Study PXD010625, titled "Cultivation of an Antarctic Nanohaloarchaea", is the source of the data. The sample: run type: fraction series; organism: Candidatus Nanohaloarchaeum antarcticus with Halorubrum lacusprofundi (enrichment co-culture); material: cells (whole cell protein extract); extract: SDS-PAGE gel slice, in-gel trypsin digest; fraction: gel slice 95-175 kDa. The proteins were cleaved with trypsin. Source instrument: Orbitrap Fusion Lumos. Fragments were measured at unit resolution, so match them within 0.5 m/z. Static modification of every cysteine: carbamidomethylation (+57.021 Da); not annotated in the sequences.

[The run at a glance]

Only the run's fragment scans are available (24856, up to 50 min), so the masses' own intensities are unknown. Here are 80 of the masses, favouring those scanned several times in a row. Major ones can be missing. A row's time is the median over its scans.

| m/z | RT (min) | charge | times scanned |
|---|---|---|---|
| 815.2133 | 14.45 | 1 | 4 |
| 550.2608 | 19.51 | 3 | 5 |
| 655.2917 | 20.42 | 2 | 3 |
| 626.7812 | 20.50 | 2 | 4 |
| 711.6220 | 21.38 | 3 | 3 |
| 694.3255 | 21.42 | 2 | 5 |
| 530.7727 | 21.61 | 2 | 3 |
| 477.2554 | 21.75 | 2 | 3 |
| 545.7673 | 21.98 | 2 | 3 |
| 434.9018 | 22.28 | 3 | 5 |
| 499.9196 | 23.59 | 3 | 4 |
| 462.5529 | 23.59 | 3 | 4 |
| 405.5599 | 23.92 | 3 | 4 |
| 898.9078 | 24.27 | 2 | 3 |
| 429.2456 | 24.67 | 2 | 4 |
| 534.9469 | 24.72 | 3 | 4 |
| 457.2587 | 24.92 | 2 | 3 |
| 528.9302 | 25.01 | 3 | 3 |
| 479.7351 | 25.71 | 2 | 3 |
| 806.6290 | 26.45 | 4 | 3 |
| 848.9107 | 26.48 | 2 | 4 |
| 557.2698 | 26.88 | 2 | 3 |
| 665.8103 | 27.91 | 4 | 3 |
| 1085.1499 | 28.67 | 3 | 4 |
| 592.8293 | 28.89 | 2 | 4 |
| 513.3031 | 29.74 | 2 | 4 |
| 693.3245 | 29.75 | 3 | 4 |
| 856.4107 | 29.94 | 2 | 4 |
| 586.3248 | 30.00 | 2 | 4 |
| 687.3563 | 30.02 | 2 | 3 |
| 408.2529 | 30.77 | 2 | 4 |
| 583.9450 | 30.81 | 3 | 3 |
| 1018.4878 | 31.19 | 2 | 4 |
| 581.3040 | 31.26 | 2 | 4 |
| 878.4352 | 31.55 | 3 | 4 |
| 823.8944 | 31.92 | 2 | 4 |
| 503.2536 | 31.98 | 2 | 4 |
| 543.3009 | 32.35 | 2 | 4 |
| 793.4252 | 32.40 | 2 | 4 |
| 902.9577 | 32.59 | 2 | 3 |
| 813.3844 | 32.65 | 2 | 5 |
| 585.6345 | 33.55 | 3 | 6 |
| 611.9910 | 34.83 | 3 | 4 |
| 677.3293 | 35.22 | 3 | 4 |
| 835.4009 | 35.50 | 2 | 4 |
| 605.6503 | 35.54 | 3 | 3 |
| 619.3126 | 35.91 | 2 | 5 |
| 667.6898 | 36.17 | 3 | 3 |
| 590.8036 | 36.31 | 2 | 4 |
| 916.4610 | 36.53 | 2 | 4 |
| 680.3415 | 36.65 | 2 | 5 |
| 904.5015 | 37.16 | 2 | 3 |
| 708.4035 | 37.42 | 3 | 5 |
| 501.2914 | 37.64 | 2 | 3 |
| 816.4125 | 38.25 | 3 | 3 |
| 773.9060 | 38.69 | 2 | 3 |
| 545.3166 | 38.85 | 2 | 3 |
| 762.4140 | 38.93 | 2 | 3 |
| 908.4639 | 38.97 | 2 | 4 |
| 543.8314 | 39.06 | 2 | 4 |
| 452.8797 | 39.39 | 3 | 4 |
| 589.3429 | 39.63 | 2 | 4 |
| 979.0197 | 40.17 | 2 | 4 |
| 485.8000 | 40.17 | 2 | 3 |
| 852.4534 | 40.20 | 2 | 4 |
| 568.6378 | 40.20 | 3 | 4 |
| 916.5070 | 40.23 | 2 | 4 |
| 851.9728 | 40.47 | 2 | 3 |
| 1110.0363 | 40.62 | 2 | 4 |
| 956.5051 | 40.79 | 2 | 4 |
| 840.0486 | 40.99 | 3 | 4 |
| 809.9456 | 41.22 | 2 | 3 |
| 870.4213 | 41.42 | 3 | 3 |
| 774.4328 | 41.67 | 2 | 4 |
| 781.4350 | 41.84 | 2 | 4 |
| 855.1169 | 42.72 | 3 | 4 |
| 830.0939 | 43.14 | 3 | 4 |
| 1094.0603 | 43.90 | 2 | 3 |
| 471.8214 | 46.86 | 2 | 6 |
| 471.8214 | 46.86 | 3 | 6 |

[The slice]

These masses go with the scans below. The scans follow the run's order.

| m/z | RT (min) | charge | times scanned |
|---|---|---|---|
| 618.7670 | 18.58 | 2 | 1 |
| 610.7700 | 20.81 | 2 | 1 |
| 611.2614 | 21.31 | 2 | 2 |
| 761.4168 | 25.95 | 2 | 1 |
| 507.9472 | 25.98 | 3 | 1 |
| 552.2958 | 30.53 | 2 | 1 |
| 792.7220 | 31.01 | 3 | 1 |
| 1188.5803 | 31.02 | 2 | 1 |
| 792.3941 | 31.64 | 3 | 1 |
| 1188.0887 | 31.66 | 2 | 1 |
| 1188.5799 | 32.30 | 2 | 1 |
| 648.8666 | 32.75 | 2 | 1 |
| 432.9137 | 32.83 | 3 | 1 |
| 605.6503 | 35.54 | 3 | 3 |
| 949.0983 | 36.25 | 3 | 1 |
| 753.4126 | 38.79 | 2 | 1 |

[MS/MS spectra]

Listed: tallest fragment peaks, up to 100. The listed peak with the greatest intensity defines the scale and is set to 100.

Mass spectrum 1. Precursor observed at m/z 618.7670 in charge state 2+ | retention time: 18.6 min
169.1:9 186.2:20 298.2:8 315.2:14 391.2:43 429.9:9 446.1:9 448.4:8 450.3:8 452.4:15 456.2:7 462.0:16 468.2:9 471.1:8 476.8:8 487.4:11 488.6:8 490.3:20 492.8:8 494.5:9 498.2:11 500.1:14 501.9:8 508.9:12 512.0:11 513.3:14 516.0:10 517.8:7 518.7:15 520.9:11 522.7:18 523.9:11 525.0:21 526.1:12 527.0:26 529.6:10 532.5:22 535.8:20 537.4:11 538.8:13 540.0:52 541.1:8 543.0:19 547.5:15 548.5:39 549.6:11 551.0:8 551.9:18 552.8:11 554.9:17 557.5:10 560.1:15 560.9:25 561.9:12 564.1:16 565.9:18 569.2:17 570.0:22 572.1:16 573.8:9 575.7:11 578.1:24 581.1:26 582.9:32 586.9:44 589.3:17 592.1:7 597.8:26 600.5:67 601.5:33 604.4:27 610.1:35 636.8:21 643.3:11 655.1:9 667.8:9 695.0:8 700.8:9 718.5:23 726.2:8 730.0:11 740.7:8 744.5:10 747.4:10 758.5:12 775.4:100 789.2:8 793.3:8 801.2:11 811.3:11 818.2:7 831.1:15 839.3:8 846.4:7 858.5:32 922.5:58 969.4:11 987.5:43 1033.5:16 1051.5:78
Possible sequences:
1. GQEM(+15.99)GNNVSER (confidence 99%)
Labelled peaks: 775.4 is y7, 1051.5 is y9, 922.5 is y8, 391.2 is y3, 610.1 is parent-H2O(2+), 604.4 is y5, 718.5 is y6, 490.3 is y4, 186.2 is b2, 1033.5 is y9-H2O, 315.2 is b3, 747.4 is b7, 169.1 is b2-NH3, 298.2 is b3-NH3, 846.4 is b8

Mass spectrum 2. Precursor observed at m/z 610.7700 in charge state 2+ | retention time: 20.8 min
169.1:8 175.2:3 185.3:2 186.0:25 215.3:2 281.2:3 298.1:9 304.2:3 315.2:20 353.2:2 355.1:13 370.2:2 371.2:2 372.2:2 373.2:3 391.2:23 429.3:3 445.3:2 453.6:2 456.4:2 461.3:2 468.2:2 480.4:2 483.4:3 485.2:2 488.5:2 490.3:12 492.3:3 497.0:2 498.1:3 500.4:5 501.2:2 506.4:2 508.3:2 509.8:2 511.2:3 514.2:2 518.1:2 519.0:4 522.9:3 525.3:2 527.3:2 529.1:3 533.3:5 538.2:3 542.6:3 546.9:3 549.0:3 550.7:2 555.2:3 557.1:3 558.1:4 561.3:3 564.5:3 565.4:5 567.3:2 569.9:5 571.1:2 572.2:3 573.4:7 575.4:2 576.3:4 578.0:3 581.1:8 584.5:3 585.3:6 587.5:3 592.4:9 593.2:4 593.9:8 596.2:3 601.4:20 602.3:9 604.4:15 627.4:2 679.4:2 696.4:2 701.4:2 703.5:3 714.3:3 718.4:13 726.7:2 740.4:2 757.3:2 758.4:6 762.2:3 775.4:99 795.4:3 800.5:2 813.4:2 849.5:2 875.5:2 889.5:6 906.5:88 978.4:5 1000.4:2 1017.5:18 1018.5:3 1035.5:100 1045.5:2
Relative to scan 1, this peptide measures about 15.99 Da lighter. The peaks in common include scan 1's b2, b3, y3, y4, y5, y6 and y7. Moved by the same mass: that scan's y8 to 906.5, y9 to 1035.5.
Possible sequences:
1. GQEMGNNVSER (confidence 99%)
Labelled peaks: 1035.5 is y9, 775.4 is y7, 906.5 is y8, 186.0 is b2, 391.2 is y3, 315.2 is b3, 1017.5 is y9-H2O, 604.4 is y5, 718.4 is y6, 490.3 is y4, 298.1 is b3-NH3, 169.1 is b2-NH3, 758.4 is y7-NH3, 373.2 is y3-H2O, 304.2 is y2, 714.3 is b7-NH3, 175.2 is y1, 813.4 is b8-NH3, 701.4 is y6-NH3

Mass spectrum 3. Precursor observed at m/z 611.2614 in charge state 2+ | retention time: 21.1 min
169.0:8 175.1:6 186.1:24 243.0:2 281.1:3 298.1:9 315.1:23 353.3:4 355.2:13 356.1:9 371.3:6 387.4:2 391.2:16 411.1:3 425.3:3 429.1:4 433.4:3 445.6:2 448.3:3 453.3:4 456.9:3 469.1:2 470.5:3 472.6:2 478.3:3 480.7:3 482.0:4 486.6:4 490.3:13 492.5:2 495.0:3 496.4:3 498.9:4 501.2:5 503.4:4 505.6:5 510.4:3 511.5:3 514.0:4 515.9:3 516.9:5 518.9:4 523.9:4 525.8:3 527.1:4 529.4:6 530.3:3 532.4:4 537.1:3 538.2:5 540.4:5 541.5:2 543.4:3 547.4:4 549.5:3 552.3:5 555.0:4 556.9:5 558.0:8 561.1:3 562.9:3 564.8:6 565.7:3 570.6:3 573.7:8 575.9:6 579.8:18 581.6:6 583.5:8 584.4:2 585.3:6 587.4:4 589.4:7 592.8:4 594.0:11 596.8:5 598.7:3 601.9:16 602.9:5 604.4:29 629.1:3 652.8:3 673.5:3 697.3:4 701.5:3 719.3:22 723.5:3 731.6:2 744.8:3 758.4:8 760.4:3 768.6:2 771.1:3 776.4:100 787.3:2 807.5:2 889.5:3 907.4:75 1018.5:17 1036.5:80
Compared with scan 2, the neutral mass is about 0.98 Da heavier. Shared peaks include scan 2's b2, b3, y1, y3, y4 and y5.
Possible sequences:
1. GQEMGN(+0.98)NVSER (confidence 90%)
2. GQEMGNN(+0.98)VSER (confidence 5%)
Labelled peaks, assuming the first: 776.4 is y7, 1036.5 is y9, 907.4 is y8, 604.4 is y5, 186.1 is b2, 315.1 is b3, 719.3 is y6, 1018.5 is y9-H2O, 391.2 is y3, 490.3 is y4, 298.1 is b3-NH3, 169.0 is b2-NH3, 758.4 is y7-H2O, 175.1 is y1, 429.1 is b4-NH3, 889.5 is y8-H2O

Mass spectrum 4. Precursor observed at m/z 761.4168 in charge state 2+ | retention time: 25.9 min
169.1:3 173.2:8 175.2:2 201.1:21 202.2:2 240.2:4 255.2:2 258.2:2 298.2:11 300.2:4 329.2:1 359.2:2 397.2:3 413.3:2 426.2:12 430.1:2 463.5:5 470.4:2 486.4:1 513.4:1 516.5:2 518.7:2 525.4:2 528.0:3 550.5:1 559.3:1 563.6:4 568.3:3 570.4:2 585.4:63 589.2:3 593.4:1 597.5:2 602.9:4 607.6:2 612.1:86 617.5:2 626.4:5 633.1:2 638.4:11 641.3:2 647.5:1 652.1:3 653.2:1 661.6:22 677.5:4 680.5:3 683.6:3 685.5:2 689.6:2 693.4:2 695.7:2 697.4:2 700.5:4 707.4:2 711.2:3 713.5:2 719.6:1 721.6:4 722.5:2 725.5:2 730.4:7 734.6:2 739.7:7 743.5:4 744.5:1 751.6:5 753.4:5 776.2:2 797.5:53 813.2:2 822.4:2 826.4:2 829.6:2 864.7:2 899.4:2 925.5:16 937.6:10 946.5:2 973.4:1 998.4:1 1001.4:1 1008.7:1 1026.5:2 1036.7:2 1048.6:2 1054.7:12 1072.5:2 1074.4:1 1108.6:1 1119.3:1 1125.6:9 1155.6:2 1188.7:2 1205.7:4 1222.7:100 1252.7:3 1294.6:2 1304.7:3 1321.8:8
Possible sequences:
1. TVVPAEKPDPELAR (confidence 99%)
Labelled peaks: 1222.7 is y11, 612.1 is y11(2+), 585.4 is y5, 797.5 is y7, 661.6 is y12(2+), 201.1 is b2, 925.5 is y8, 1054.7 is y9, 937.6 is b9, 1125.6 is y10, 173.2 is a2, 1321.8 is y12, 463.5 is y8(2+), 300.2 is b3, 700.5 is y6, 1205.7 is y11-NH3, 397.2 is b4, 528.0 is y9(2+), 568.3 is y5-NH3, 1304.7 is y12-NH3, 359.2 is y3, 707.4 is b7-H2O, 725.5 is b7, 597.5 is b6

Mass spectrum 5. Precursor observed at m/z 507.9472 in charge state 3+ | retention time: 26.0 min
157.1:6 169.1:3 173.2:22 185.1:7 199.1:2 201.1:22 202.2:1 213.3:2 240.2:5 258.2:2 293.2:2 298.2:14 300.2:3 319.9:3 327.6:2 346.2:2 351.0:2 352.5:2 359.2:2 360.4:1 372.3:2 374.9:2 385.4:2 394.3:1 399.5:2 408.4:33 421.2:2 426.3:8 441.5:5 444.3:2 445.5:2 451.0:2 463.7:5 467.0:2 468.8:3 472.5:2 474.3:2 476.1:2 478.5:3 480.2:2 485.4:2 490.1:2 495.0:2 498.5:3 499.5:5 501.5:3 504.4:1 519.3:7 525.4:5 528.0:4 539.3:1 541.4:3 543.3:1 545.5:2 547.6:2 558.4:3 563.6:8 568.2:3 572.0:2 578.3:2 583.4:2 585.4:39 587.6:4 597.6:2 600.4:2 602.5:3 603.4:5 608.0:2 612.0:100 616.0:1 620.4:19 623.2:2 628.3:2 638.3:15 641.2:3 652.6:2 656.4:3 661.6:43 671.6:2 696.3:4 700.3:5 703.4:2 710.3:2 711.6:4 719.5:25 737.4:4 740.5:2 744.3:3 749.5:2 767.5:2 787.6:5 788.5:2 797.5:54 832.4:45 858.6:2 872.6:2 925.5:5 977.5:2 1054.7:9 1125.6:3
The same neutral mass as scan 4, in a different charge state and at about the same time. The peaks in common include that scan's y6, y7, y8, y9, y9(2+), y10, y11(2+) and y12(2+).
Possible sequences:
1. TVVPAEKPDPELAR (confidence 99%)
Labelled peaks: 612.0 is y11(2+), 797.5 is y7, 661.6 is y12(2+), 585.4 is y5, 408.4 is y11(3+), 201.1 is b2, 173.2 is a2, 1054.7 is y9, 563.6 is y10(2+), 925.5 is y8, 700.3 is y6, 528.0 is y9(2+), 300.2 is b3, 1125.6 is y10, 399.5 is y7(2+)

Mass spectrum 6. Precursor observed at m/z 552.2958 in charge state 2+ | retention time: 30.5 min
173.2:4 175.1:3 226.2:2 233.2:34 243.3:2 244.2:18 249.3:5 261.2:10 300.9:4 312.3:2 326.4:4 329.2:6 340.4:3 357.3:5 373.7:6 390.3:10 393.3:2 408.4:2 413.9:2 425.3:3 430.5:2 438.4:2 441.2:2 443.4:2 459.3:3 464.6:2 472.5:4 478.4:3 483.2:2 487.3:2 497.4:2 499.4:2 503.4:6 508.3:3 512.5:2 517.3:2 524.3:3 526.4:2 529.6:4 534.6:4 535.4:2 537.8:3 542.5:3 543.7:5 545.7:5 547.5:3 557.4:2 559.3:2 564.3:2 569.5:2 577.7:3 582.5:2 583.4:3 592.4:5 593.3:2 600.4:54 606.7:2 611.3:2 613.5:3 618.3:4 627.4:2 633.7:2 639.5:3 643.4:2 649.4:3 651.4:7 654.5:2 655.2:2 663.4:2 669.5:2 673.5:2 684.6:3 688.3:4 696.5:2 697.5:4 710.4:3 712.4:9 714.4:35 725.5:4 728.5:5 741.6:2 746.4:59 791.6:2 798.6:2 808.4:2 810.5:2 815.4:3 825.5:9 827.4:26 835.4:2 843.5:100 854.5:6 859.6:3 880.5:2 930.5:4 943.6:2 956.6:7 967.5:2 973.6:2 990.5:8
Possible sequences:
1. FIENPLSQR (confidence 99%)
Labelled peaks: 843.5 is y7, 600.4 is y5, 714.4 is y6, 233.2 is a2, 244.2 is b2-NH3, 390.3 is y3 or b3, 261.2 is b2, 825.5 is y7-H2O, 956.6 is y8, 503.4 is y4, 175.1 is y1

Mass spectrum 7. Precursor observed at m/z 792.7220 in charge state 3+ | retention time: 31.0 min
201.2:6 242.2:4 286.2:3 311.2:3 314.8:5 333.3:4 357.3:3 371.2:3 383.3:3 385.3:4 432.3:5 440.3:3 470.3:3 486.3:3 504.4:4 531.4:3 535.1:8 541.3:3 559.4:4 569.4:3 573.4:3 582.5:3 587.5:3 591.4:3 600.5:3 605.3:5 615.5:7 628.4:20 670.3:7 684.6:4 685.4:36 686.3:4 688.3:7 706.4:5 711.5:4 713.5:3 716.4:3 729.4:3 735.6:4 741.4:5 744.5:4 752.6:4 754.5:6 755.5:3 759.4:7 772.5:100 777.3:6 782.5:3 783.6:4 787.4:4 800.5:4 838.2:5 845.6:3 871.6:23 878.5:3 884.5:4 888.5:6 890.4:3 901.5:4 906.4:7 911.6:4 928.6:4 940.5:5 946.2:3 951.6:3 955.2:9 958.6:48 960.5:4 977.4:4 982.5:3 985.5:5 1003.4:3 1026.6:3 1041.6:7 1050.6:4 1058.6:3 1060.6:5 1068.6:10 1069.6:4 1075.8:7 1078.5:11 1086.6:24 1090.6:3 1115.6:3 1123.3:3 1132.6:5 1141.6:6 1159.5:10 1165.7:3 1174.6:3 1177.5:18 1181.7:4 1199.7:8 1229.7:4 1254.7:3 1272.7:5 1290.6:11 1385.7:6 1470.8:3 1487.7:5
Possible sequences:
1. AESTDTTAEN(+0.98)GVIQSVSGPVVSAR (confidence 95%)
Labelled peaks: 772.5 is y8, 958.6 is y10, 685.4 is y7, 1086.6 is y11, 871.6 is y9, 628.4 is y6, 1177.5 is b12, 1078.5 is b11, 1290.6 is b13, 1068.6 is y11-H2O, 1159.5 is b12-H2O, 1199.7 is y12, 906.4 is b9, 759.4 is b8-H2O, 688.3 is b7-H2O, 777.3 is b8, 201.2 is b2, 940.5 is y10-H2O, 432.3 is y4, 706.4 is b7, 1487.7 is b15-H2O, 605.3 is b6, 800.5 is y16(2+), 333.3 is y3, 686.3 is y7 isotope, 371.2 is b4-H2O, 531.4 is y5, 600.5 is y12(2+), 1003.4 is b10-H2O, 1470.8 is y15

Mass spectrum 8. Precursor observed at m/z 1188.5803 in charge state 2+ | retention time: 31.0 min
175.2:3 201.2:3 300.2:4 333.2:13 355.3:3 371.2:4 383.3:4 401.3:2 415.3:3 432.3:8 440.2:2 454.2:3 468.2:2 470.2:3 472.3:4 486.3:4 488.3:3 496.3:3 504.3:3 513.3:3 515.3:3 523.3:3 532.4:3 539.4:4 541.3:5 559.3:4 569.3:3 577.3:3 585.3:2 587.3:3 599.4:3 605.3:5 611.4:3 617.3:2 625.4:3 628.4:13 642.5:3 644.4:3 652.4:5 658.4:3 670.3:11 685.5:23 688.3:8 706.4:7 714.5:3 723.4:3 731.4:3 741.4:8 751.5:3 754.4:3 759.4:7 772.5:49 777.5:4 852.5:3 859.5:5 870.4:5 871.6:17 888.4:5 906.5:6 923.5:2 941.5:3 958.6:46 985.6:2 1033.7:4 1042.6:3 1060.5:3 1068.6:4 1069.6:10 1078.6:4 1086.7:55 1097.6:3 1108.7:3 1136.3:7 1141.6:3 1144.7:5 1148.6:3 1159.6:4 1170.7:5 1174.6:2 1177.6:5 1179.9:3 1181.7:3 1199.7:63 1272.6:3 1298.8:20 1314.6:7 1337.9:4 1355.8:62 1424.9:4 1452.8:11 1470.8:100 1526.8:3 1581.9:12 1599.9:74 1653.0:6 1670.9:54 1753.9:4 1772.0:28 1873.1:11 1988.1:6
The same neutral mass as scan 7, in a different charge state and at about the same time. Shared peaks include scan 7's y6, y7, y8, y9, y10, y11, y12 and y15.
Possible sequences:
1. AESTDTTAEN(+0.98)GVIQSVSGPVVSAR (confidence 99%)
Labelled peaks: 1470.8 is y15, 1599.9 is y16, 1199.7 is y12, 1355.8 is y14, 1086.7 is y11, 1670.9 is y17, 772.5 is y8, 958.6 is y10, 1772.0 is y18, 685.5 is y7, 1298.8 is y13, 871.6 is y9, 628.4 is y6, 333.2 is y3, 1581.9 is y16-H2O, 1452.8 is y15-H2O, 1873.1 is y19, 1069.6 is y11-NH3, 432.3 is y4, 688.3 is b7-H2O, 759.4 is b8-H2O, 706.4 is b7, 906.5 is b9, 1653.0 is y17-H2O, 1988.1 is y20, 888.4 is b9-H2O, 1177.6 is b12, 605.3 is b6, 371.2 is b4-H2O, 486.3 is b5-H2O, 777.5 is b8, 1159.6 is b12-H2O, 1078.6 is b11, 1337.9 is y14-H2O, 1753.9 is y18-H2O, 1068.6 is y11-H2O, 504.3 is b5, 587.3 is b6-H2O, 754.4 is y8-H2O, 577.3 is a6, 1060.5 is b11-H2O, 941.5 is y10-NH3, 201.2 is b2, 175.2 is y1, 415.3 is y4-NH3, 513.3 is y5-H2O, 611.4 is y6-NH3, 1181.7 is y12-H2O, 1272.6 is b13-H2O

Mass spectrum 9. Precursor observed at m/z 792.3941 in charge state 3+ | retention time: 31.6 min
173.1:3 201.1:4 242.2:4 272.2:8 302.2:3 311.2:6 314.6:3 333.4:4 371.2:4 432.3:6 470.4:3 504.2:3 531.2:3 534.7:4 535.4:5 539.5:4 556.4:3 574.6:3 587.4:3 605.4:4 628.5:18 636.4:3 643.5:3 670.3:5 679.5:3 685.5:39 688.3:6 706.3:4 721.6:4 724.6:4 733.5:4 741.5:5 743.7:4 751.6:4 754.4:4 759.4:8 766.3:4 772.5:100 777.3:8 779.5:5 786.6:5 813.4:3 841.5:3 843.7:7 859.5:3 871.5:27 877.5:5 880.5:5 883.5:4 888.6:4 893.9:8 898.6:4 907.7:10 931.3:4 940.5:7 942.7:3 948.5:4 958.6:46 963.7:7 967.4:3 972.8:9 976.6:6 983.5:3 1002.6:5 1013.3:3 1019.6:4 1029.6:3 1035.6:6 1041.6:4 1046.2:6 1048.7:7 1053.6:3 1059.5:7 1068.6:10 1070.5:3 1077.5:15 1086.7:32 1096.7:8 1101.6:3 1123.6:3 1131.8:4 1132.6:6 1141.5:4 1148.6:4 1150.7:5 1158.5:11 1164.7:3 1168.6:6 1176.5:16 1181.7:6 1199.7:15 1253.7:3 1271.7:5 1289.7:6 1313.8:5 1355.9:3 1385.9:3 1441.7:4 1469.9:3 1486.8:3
Relative to scan 7, the neutral mass is about 0.98 Da lighter. Shared peaks include that scan's y4, y6, y7, y8, y9, y10, y11 and y12.
Possible sequences:
1. AESTDTTAENGVIQSVSGPVVSAR (confidence 99%)
Labelled peaks: 772.5 is y8, 958.6 is y10, 685.5 is y7, 1086.7 is y11, 871.5 is y9, 628.5 is y6, 1176.5 is b12, 1199.7 is y12, 1077.5 is b11, 1158.5 is b12-H2O, 1068.6 is y11-H2O, 972.8 is b20(2+), 759.4 is b8-H2O, 777.3 is b8, 1059.5 is b11-H2O, 688.3 is b7-H2O, 1289.7 is b13, 432.3 is y4, 706.3 is b7, 754.4 is y8-H2O, 605.4 is b6, 371.2 is b4-H2O, 333.4 is y3, 201.1 is b2, 504.2 is b5, 1355.9 is y14, 1469.9 is y15

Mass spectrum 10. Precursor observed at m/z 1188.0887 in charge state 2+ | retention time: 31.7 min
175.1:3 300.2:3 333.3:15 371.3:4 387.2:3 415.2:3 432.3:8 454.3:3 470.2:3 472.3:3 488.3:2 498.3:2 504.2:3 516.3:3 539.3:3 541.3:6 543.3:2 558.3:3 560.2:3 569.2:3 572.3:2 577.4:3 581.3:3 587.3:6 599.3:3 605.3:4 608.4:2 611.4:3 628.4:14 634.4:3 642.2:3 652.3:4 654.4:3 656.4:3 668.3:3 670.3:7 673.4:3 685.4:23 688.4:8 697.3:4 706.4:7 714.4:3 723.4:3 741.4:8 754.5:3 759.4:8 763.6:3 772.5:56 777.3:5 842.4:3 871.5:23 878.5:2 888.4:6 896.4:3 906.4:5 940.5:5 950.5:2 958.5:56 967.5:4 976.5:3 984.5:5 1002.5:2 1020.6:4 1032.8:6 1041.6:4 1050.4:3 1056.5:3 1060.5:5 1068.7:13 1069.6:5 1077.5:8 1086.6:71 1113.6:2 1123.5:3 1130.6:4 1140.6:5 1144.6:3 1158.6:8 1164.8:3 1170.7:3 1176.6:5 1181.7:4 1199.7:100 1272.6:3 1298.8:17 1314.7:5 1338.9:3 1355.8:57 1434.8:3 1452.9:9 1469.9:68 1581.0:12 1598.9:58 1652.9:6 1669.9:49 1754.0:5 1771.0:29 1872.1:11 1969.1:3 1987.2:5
Same neutral mass as scan 9, at another charge and at about the same time. The peaks in common include that scan's y7, y8, y9, y10, y11, y12, y14 and y15.
Possible sequences:
1. AESTDTTAENGVIQSVSGPVVSAR (confidence 99%)
Labelled peaks: 1199.7 is y12, 1086.6 is y11, 1469.9 is y15, 1598.9 is y16, 1355.8 is y14, 958.5 is y10, 772.5 is y8, 1669.9 is y17, 1771.0 is y18, 685.4 is y7, 871.5 is y9, 1298.8 is y13, 333.3 is y3, 628.4 is y6, 1068.7 is y11-H2O, 1581.0 is y16-H2O, 1872.1 is y19, 1452.9 is y15-NH3, 688.4 is b7-H2O, 759.4 is b8-H2O, 432.3 is y4, 1077.5 is b11, 1158.6 is b12-H2O, 706.4 is b7, 1652.9 is y17-NH3, 888.4 is b9-H2O, 587.3 is b6-H2O, 1987.2 is y20, 777.3 is b8, 906.4 is b9, 1176.6 is b12, 940.5 is y10-H2O, 1754.0 is y18-NH3, 1060.5 is b11-NH3, 1181.7 is y12-H2O, 1020.6 is b10, 371.3 is b4-H2O, 605.3 is b6, 754.5 is y8-H2O, 504.2 is b5, 175.1 is y1, 577.4 is a6, 668.3 is y7-NH3, 1272.6 is b13-NH3, 415.2 is y4-NH3, 1338.9 is y14-NH3, 1969.1 is y20-H2O, 611.4 is y6-NH3, 878.5 is a9, 1002.5 is b10-H2O

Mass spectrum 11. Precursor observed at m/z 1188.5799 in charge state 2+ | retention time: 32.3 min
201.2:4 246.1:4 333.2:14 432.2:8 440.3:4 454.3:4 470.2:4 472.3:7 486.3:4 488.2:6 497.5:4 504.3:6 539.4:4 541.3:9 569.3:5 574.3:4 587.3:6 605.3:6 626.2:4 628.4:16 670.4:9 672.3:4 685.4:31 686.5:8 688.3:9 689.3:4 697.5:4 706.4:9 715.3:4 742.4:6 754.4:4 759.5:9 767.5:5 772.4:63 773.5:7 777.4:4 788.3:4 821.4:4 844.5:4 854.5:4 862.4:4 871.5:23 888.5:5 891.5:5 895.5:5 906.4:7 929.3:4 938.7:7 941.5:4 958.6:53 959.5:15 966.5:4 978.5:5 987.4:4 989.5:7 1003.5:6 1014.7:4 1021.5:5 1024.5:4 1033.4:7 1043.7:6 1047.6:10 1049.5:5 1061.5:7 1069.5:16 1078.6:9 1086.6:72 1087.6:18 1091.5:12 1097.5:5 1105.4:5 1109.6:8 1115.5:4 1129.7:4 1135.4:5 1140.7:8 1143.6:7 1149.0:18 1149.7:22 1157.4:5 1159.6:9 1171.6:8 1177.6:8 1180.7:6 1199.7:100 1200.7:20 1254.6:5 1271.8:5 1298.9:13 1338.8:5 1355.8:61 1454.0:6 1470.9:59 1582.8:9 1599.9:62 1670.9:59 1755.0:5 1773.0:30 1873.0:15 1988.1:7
Same precursor as scan 8. The peaks in common include scan 8's y12, y13, y14, y15, y16, y17, y19 and y20.
Possible sequences:
1. AESTDTTAEN(+0.98)GVIQSVSGPVVSAR (confidence 99%)
Labelled peaks: 1199.7 is y12, 1086.6 is y11, 772.4 is y8, 1599.9 is y16, 1355.8 is y14, 1470.9 is y15, 1670.9 is y17, 958.6 is y10, 685.4 is y7, 871.5 is y9, 1200.7 is y12 isotope, 1087.6 is y11 isotope, 628.4 is y6, 1069.5 is y11-NH3, 1873.0 is y19, 959.5 is y10 isotope, 333.2 is y3, 1298.9 is y13, 1159.6 is b12-H2O, 688.3 is b7-H2O, 1582.8 is y16-NH3, 1078.6 is b11, 759.5 is b8-H2O, 706.4 is b7, 432.2 is y4, 1177.6 is b12, 686.5 is y7 isotope, 773.5 is y8 isotope, 1061.5 is b11-NH3, 906.4 is b9, 1988.1 is y20, 587.3 is b6-H2O, 1003.5 is b10-H2O, 504.3 is b5, 605.3 is b6, 1755.0 is y18-NH3, 1338.8 is y14-NH3, 888.5 is b9-H2O, 1021.5 is b10, 754.4 is y8-H2O, 201.2 is b2, 941.5 is y10-NH3, 777.4 is b8, 486.3 is b5-H2O, 854.5 is y9-NH3, 246.1 is y2

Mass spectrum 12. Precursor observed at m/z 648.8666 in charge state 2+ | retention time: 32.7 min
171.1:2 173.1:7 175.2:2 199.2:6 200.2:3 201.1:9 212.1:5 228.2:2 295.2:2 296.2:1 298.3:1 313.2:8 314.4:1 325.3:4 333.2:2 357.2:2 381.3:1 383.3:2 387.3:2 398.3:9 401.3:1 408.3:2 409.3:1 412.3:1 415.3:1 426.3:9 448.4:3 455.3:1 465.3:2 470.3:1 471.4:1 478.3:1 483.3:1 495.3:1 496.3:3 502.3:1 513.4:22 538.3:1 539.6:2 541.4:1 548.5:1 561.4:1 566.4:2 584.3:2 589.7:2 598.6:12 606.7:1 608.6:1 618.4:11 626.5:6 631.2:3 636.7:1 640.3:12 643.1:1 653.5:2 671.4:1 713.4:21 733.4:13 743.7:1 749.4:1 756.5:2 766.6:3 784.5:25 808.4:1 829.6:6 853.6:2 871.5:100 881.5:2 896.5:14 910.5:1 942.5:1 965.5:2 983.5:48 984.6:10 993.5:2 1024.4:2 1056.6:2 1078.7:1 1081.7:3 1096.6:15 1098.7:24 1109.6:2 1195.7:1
Possible sequences:
1. TPNISASIPQLR (confidence 99%)
Labelled peaks: 871.5 is y8, 784.5 is y7 or b8, 1098.7 is y10, 513.4 is y4 or b5, 713.4 is y6, 598.6 is y11(2+), 984.6 is y9, 398.3 is a4 or y3-H2O, 426.3 is b4, 313.2 is b3, 199.2 is b2, 626.5 is y5, 1081.7 is y10-NH3, 171.1 is a2, 566.4 is b6-H2O, 175.2 is y1

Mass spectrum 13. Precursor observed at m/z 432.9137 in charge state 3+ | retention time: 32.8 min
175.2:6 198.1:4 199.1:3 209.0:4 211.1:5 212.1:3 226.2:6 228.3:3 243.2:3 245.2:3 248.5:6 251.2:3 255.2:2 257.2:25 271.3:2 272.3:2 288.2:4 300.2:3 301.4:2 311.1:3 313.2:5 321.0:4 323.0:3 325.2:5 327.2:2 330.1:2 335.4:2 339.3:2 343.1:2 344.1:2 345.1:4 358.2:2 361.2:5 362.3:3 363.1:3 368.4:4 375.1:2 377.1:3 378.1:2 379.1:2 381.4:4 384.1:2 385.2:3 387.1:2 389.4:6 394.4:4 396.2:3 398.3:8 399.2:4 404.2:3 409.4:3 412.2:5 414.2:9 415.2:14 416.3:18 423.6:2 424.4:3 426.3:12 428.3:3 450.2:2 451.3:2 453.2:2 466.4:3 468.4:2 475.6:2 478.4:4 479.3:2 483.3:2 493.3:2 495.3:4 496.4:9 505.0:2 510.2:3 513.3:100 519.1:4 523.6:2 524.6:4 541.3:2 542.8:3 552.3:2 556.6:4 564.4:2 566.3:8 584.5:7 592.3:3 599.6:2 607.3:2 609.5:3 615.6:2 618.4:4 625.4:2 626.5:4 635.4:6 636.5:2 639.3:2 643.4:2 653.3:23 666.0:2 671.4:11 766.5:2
The same neutral mass as scan 12, at another charge and at about the same time. The peaks in common include that scan's b3, b4, y1 and y5.
Possible sequences:
1. TPNISASIPQLR (confidence 99%)
Labelled peaks: 513.3 is y4 or b5, 257.2 is y4(2+) or b5(2+), 653.3 is b7-H2O, 416.3 is y3, 426.3 is b4, 671.4 is b7, 566.3 is b6-H2O, 584.5 is b6, 175.2 is y1, 313.2 is b3, 626.5 is y5

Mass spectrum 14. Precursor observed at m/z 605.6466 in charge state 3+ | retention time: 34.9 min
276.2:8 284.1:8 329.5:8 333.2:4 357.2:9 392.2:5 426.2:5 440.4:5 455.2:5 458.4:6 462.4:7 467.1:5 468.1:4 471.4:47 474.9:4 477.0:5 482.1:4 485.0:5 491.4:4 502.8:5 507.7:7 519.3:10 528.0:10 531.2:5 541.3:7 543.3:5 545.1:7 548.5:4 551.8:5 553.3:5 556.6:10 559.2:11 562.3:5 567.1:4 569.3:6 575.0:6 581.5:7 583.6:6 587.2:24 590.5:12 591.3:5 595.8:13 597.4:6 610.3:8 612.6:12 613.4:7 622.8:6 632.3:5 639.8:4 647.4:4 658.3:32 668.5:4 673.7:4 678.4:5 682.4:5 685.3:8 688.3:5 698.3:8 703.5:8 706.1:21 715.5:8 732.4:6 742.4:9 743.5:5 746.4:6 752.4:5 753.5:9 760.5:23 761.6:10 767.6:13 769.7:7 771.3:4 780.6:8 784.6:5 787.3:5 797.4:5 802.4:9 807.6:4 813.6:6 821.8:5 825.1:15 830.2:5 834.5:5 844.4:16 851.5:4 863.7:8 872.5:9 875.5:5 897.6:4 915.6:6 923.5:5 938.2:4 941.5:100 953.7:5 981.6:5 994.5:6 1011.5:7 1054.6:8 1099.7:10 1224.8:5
Possible sequences:
1. AGFQWGLLPGEPNDKGK as its M+1 isotope (confidence 99%)
Labelled peaks: 941.5 is y9, 471.4 is y9(2+), 658.3 is y6, 760.5 is b7, 706.1 is y13(2+), 844.4 is y8, 528.0 is y10(2+), 761.6 is b7 isotope, 519.3 is y10-NH3(2+) or y10-H2O(2+), 1054.6 is y10, 276.2 is b3, 787.3 is y7, 647.4 is b6

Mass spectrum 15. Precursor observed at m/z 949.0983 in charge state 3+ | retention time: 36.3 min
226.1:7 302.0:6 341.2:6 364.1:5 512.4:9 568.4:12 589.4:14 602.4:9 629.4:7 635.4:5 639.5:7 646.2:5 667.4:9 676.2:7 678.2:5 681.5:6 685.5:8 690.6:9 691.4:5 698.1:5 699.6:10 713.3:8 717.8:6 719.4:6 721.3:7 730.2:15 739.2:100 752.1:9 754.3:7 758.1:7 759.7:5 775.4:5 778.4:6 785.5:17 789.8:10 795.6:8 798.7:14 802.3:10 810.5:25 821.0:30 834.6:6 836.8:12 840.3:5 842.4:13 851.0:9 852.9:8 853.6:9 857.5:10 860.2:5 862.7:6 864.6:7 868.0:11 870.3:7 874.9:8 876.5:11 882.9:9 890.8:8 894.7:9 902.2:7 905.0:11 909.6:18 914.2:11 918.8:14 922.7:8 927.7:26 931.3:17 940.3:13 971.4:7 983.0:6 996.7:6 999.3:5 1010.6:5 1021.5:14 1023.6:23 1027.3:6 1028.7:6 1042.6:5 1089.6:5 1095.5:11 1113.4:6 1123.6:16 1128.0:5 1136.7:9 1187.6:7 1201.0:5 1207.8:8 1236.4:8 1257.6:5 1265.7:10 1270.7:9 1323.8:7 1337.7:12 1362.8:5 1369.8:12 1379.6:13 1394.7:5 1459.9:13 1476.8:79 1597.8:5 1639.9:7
Possible sequences:
1. DDSGGPQFTDWYPGGEINVAHNVVDR (confidence 99%)
Labelled peaks: 739.2 is y14(2+) or y6, 1476.8 is y14, 810.5 is y7, 1023.6 is y9, 909.6 is y8, 1021.5 is y18(2+), 1379.6 is y13, 1369.8 is b12, 1095.5 is y19(2+), 1265.7 is y11, 602.4 is y5, 1136.7 is y10, 512.4 is y9(2+), 690.6 is y13(2+), 1236.4 is y22(2+), 1207.8 is y21(2+), 1639.9 is y15

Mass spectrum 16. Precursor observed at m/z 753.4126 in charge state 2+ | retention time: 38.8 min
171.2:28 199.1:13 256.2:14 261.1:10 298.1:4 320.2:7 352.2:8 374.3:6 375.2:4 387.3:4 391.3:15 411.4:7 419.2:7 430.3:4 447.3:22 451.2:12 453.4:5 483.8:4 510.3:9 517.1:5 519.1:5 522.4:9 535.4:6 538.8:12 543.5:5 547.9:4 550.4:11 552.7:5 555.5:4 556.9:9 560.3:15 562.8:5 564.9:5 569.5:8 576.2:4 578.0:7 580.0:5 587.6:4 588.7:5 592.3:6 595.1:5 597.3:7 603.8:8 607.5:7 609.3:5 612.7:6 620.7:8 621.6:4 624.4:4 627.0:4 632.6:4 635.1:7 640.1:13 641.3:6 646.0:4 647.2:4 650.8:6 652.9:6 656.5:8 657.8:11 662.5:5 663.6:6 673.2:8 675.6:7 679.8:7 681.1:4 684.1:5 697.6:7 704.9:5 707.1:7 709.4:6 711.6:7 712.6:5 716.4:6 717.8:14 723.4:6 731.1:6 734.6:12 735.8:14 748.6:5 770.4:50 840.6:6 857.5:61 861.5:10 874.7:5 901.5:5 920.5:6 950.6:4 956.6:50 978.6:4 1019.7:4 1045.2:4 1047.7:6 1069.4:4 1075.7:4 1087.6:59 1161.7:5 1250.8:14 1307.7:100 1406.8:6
Possible sequences:
1. VVGYMVSPLLWNK (confidence 99%)
Labelled peaks: 1307.7 is y11, 857.5 is y7, 1087.6 is y9, 770.4 is y6, 956.6 is y8, 171.2 is a2, 447.3 is y3, 391.3 is a4, 560.3 is y4, 1250.8 is y10, 256.2 is b3, 199.1 is b2, 550.4 is b5, 261.1 is y2, 522.4 is a5, 656.5 is y5-NH3, 419.2 is b4, 1406.8 is y12, 430.3 is y3-NH3

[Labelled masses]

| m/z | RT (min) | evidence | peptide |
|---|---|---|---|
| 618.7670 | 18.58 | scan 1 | GQEM(+15.99)GNNVSER |
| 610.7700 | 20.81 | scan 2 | GQEMGNNVSER |
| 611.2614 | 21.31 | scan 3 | GQEMGN(+0.98)NVSER (site uncertain) |
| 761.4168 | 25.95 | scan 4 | TVVPAEKPDPELAR |
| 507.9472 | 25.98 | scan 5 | TVVPAEKPDPELAR |
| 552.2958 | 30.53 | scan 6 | FIENPLSQR |
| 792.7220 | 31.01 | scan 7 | AESTDTTAEN(+0.98)GVIQSVSGPVVSAR |
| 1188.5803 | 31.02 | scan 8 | AESTDTTAEN(+0.98)GVIQSVSGPVVSAR |
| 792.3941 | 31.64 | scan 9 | AESTDTTAENGVIQSVSGPVVSAR |
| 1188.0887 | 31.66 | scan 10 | AESTDTTAENGVIQSVSGPVVSAR |
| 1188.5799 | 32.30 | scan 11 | AESTDTTAEN(+0.98)GVIQSVSGPVVSAR |
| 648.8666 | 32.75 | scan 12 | TPNISASIPQLR |
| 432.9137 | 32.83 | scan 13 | TPNISASIPQLR |
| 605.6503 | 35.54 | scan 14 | AGFQWGLLPGEPNDKGK as its M+1 isotope |
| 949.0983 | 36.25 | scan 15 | DDSGGPQFTDWYPGGEINVAHNVVDR |
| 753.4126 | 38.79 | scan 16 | VVGYMVSPLLWNK |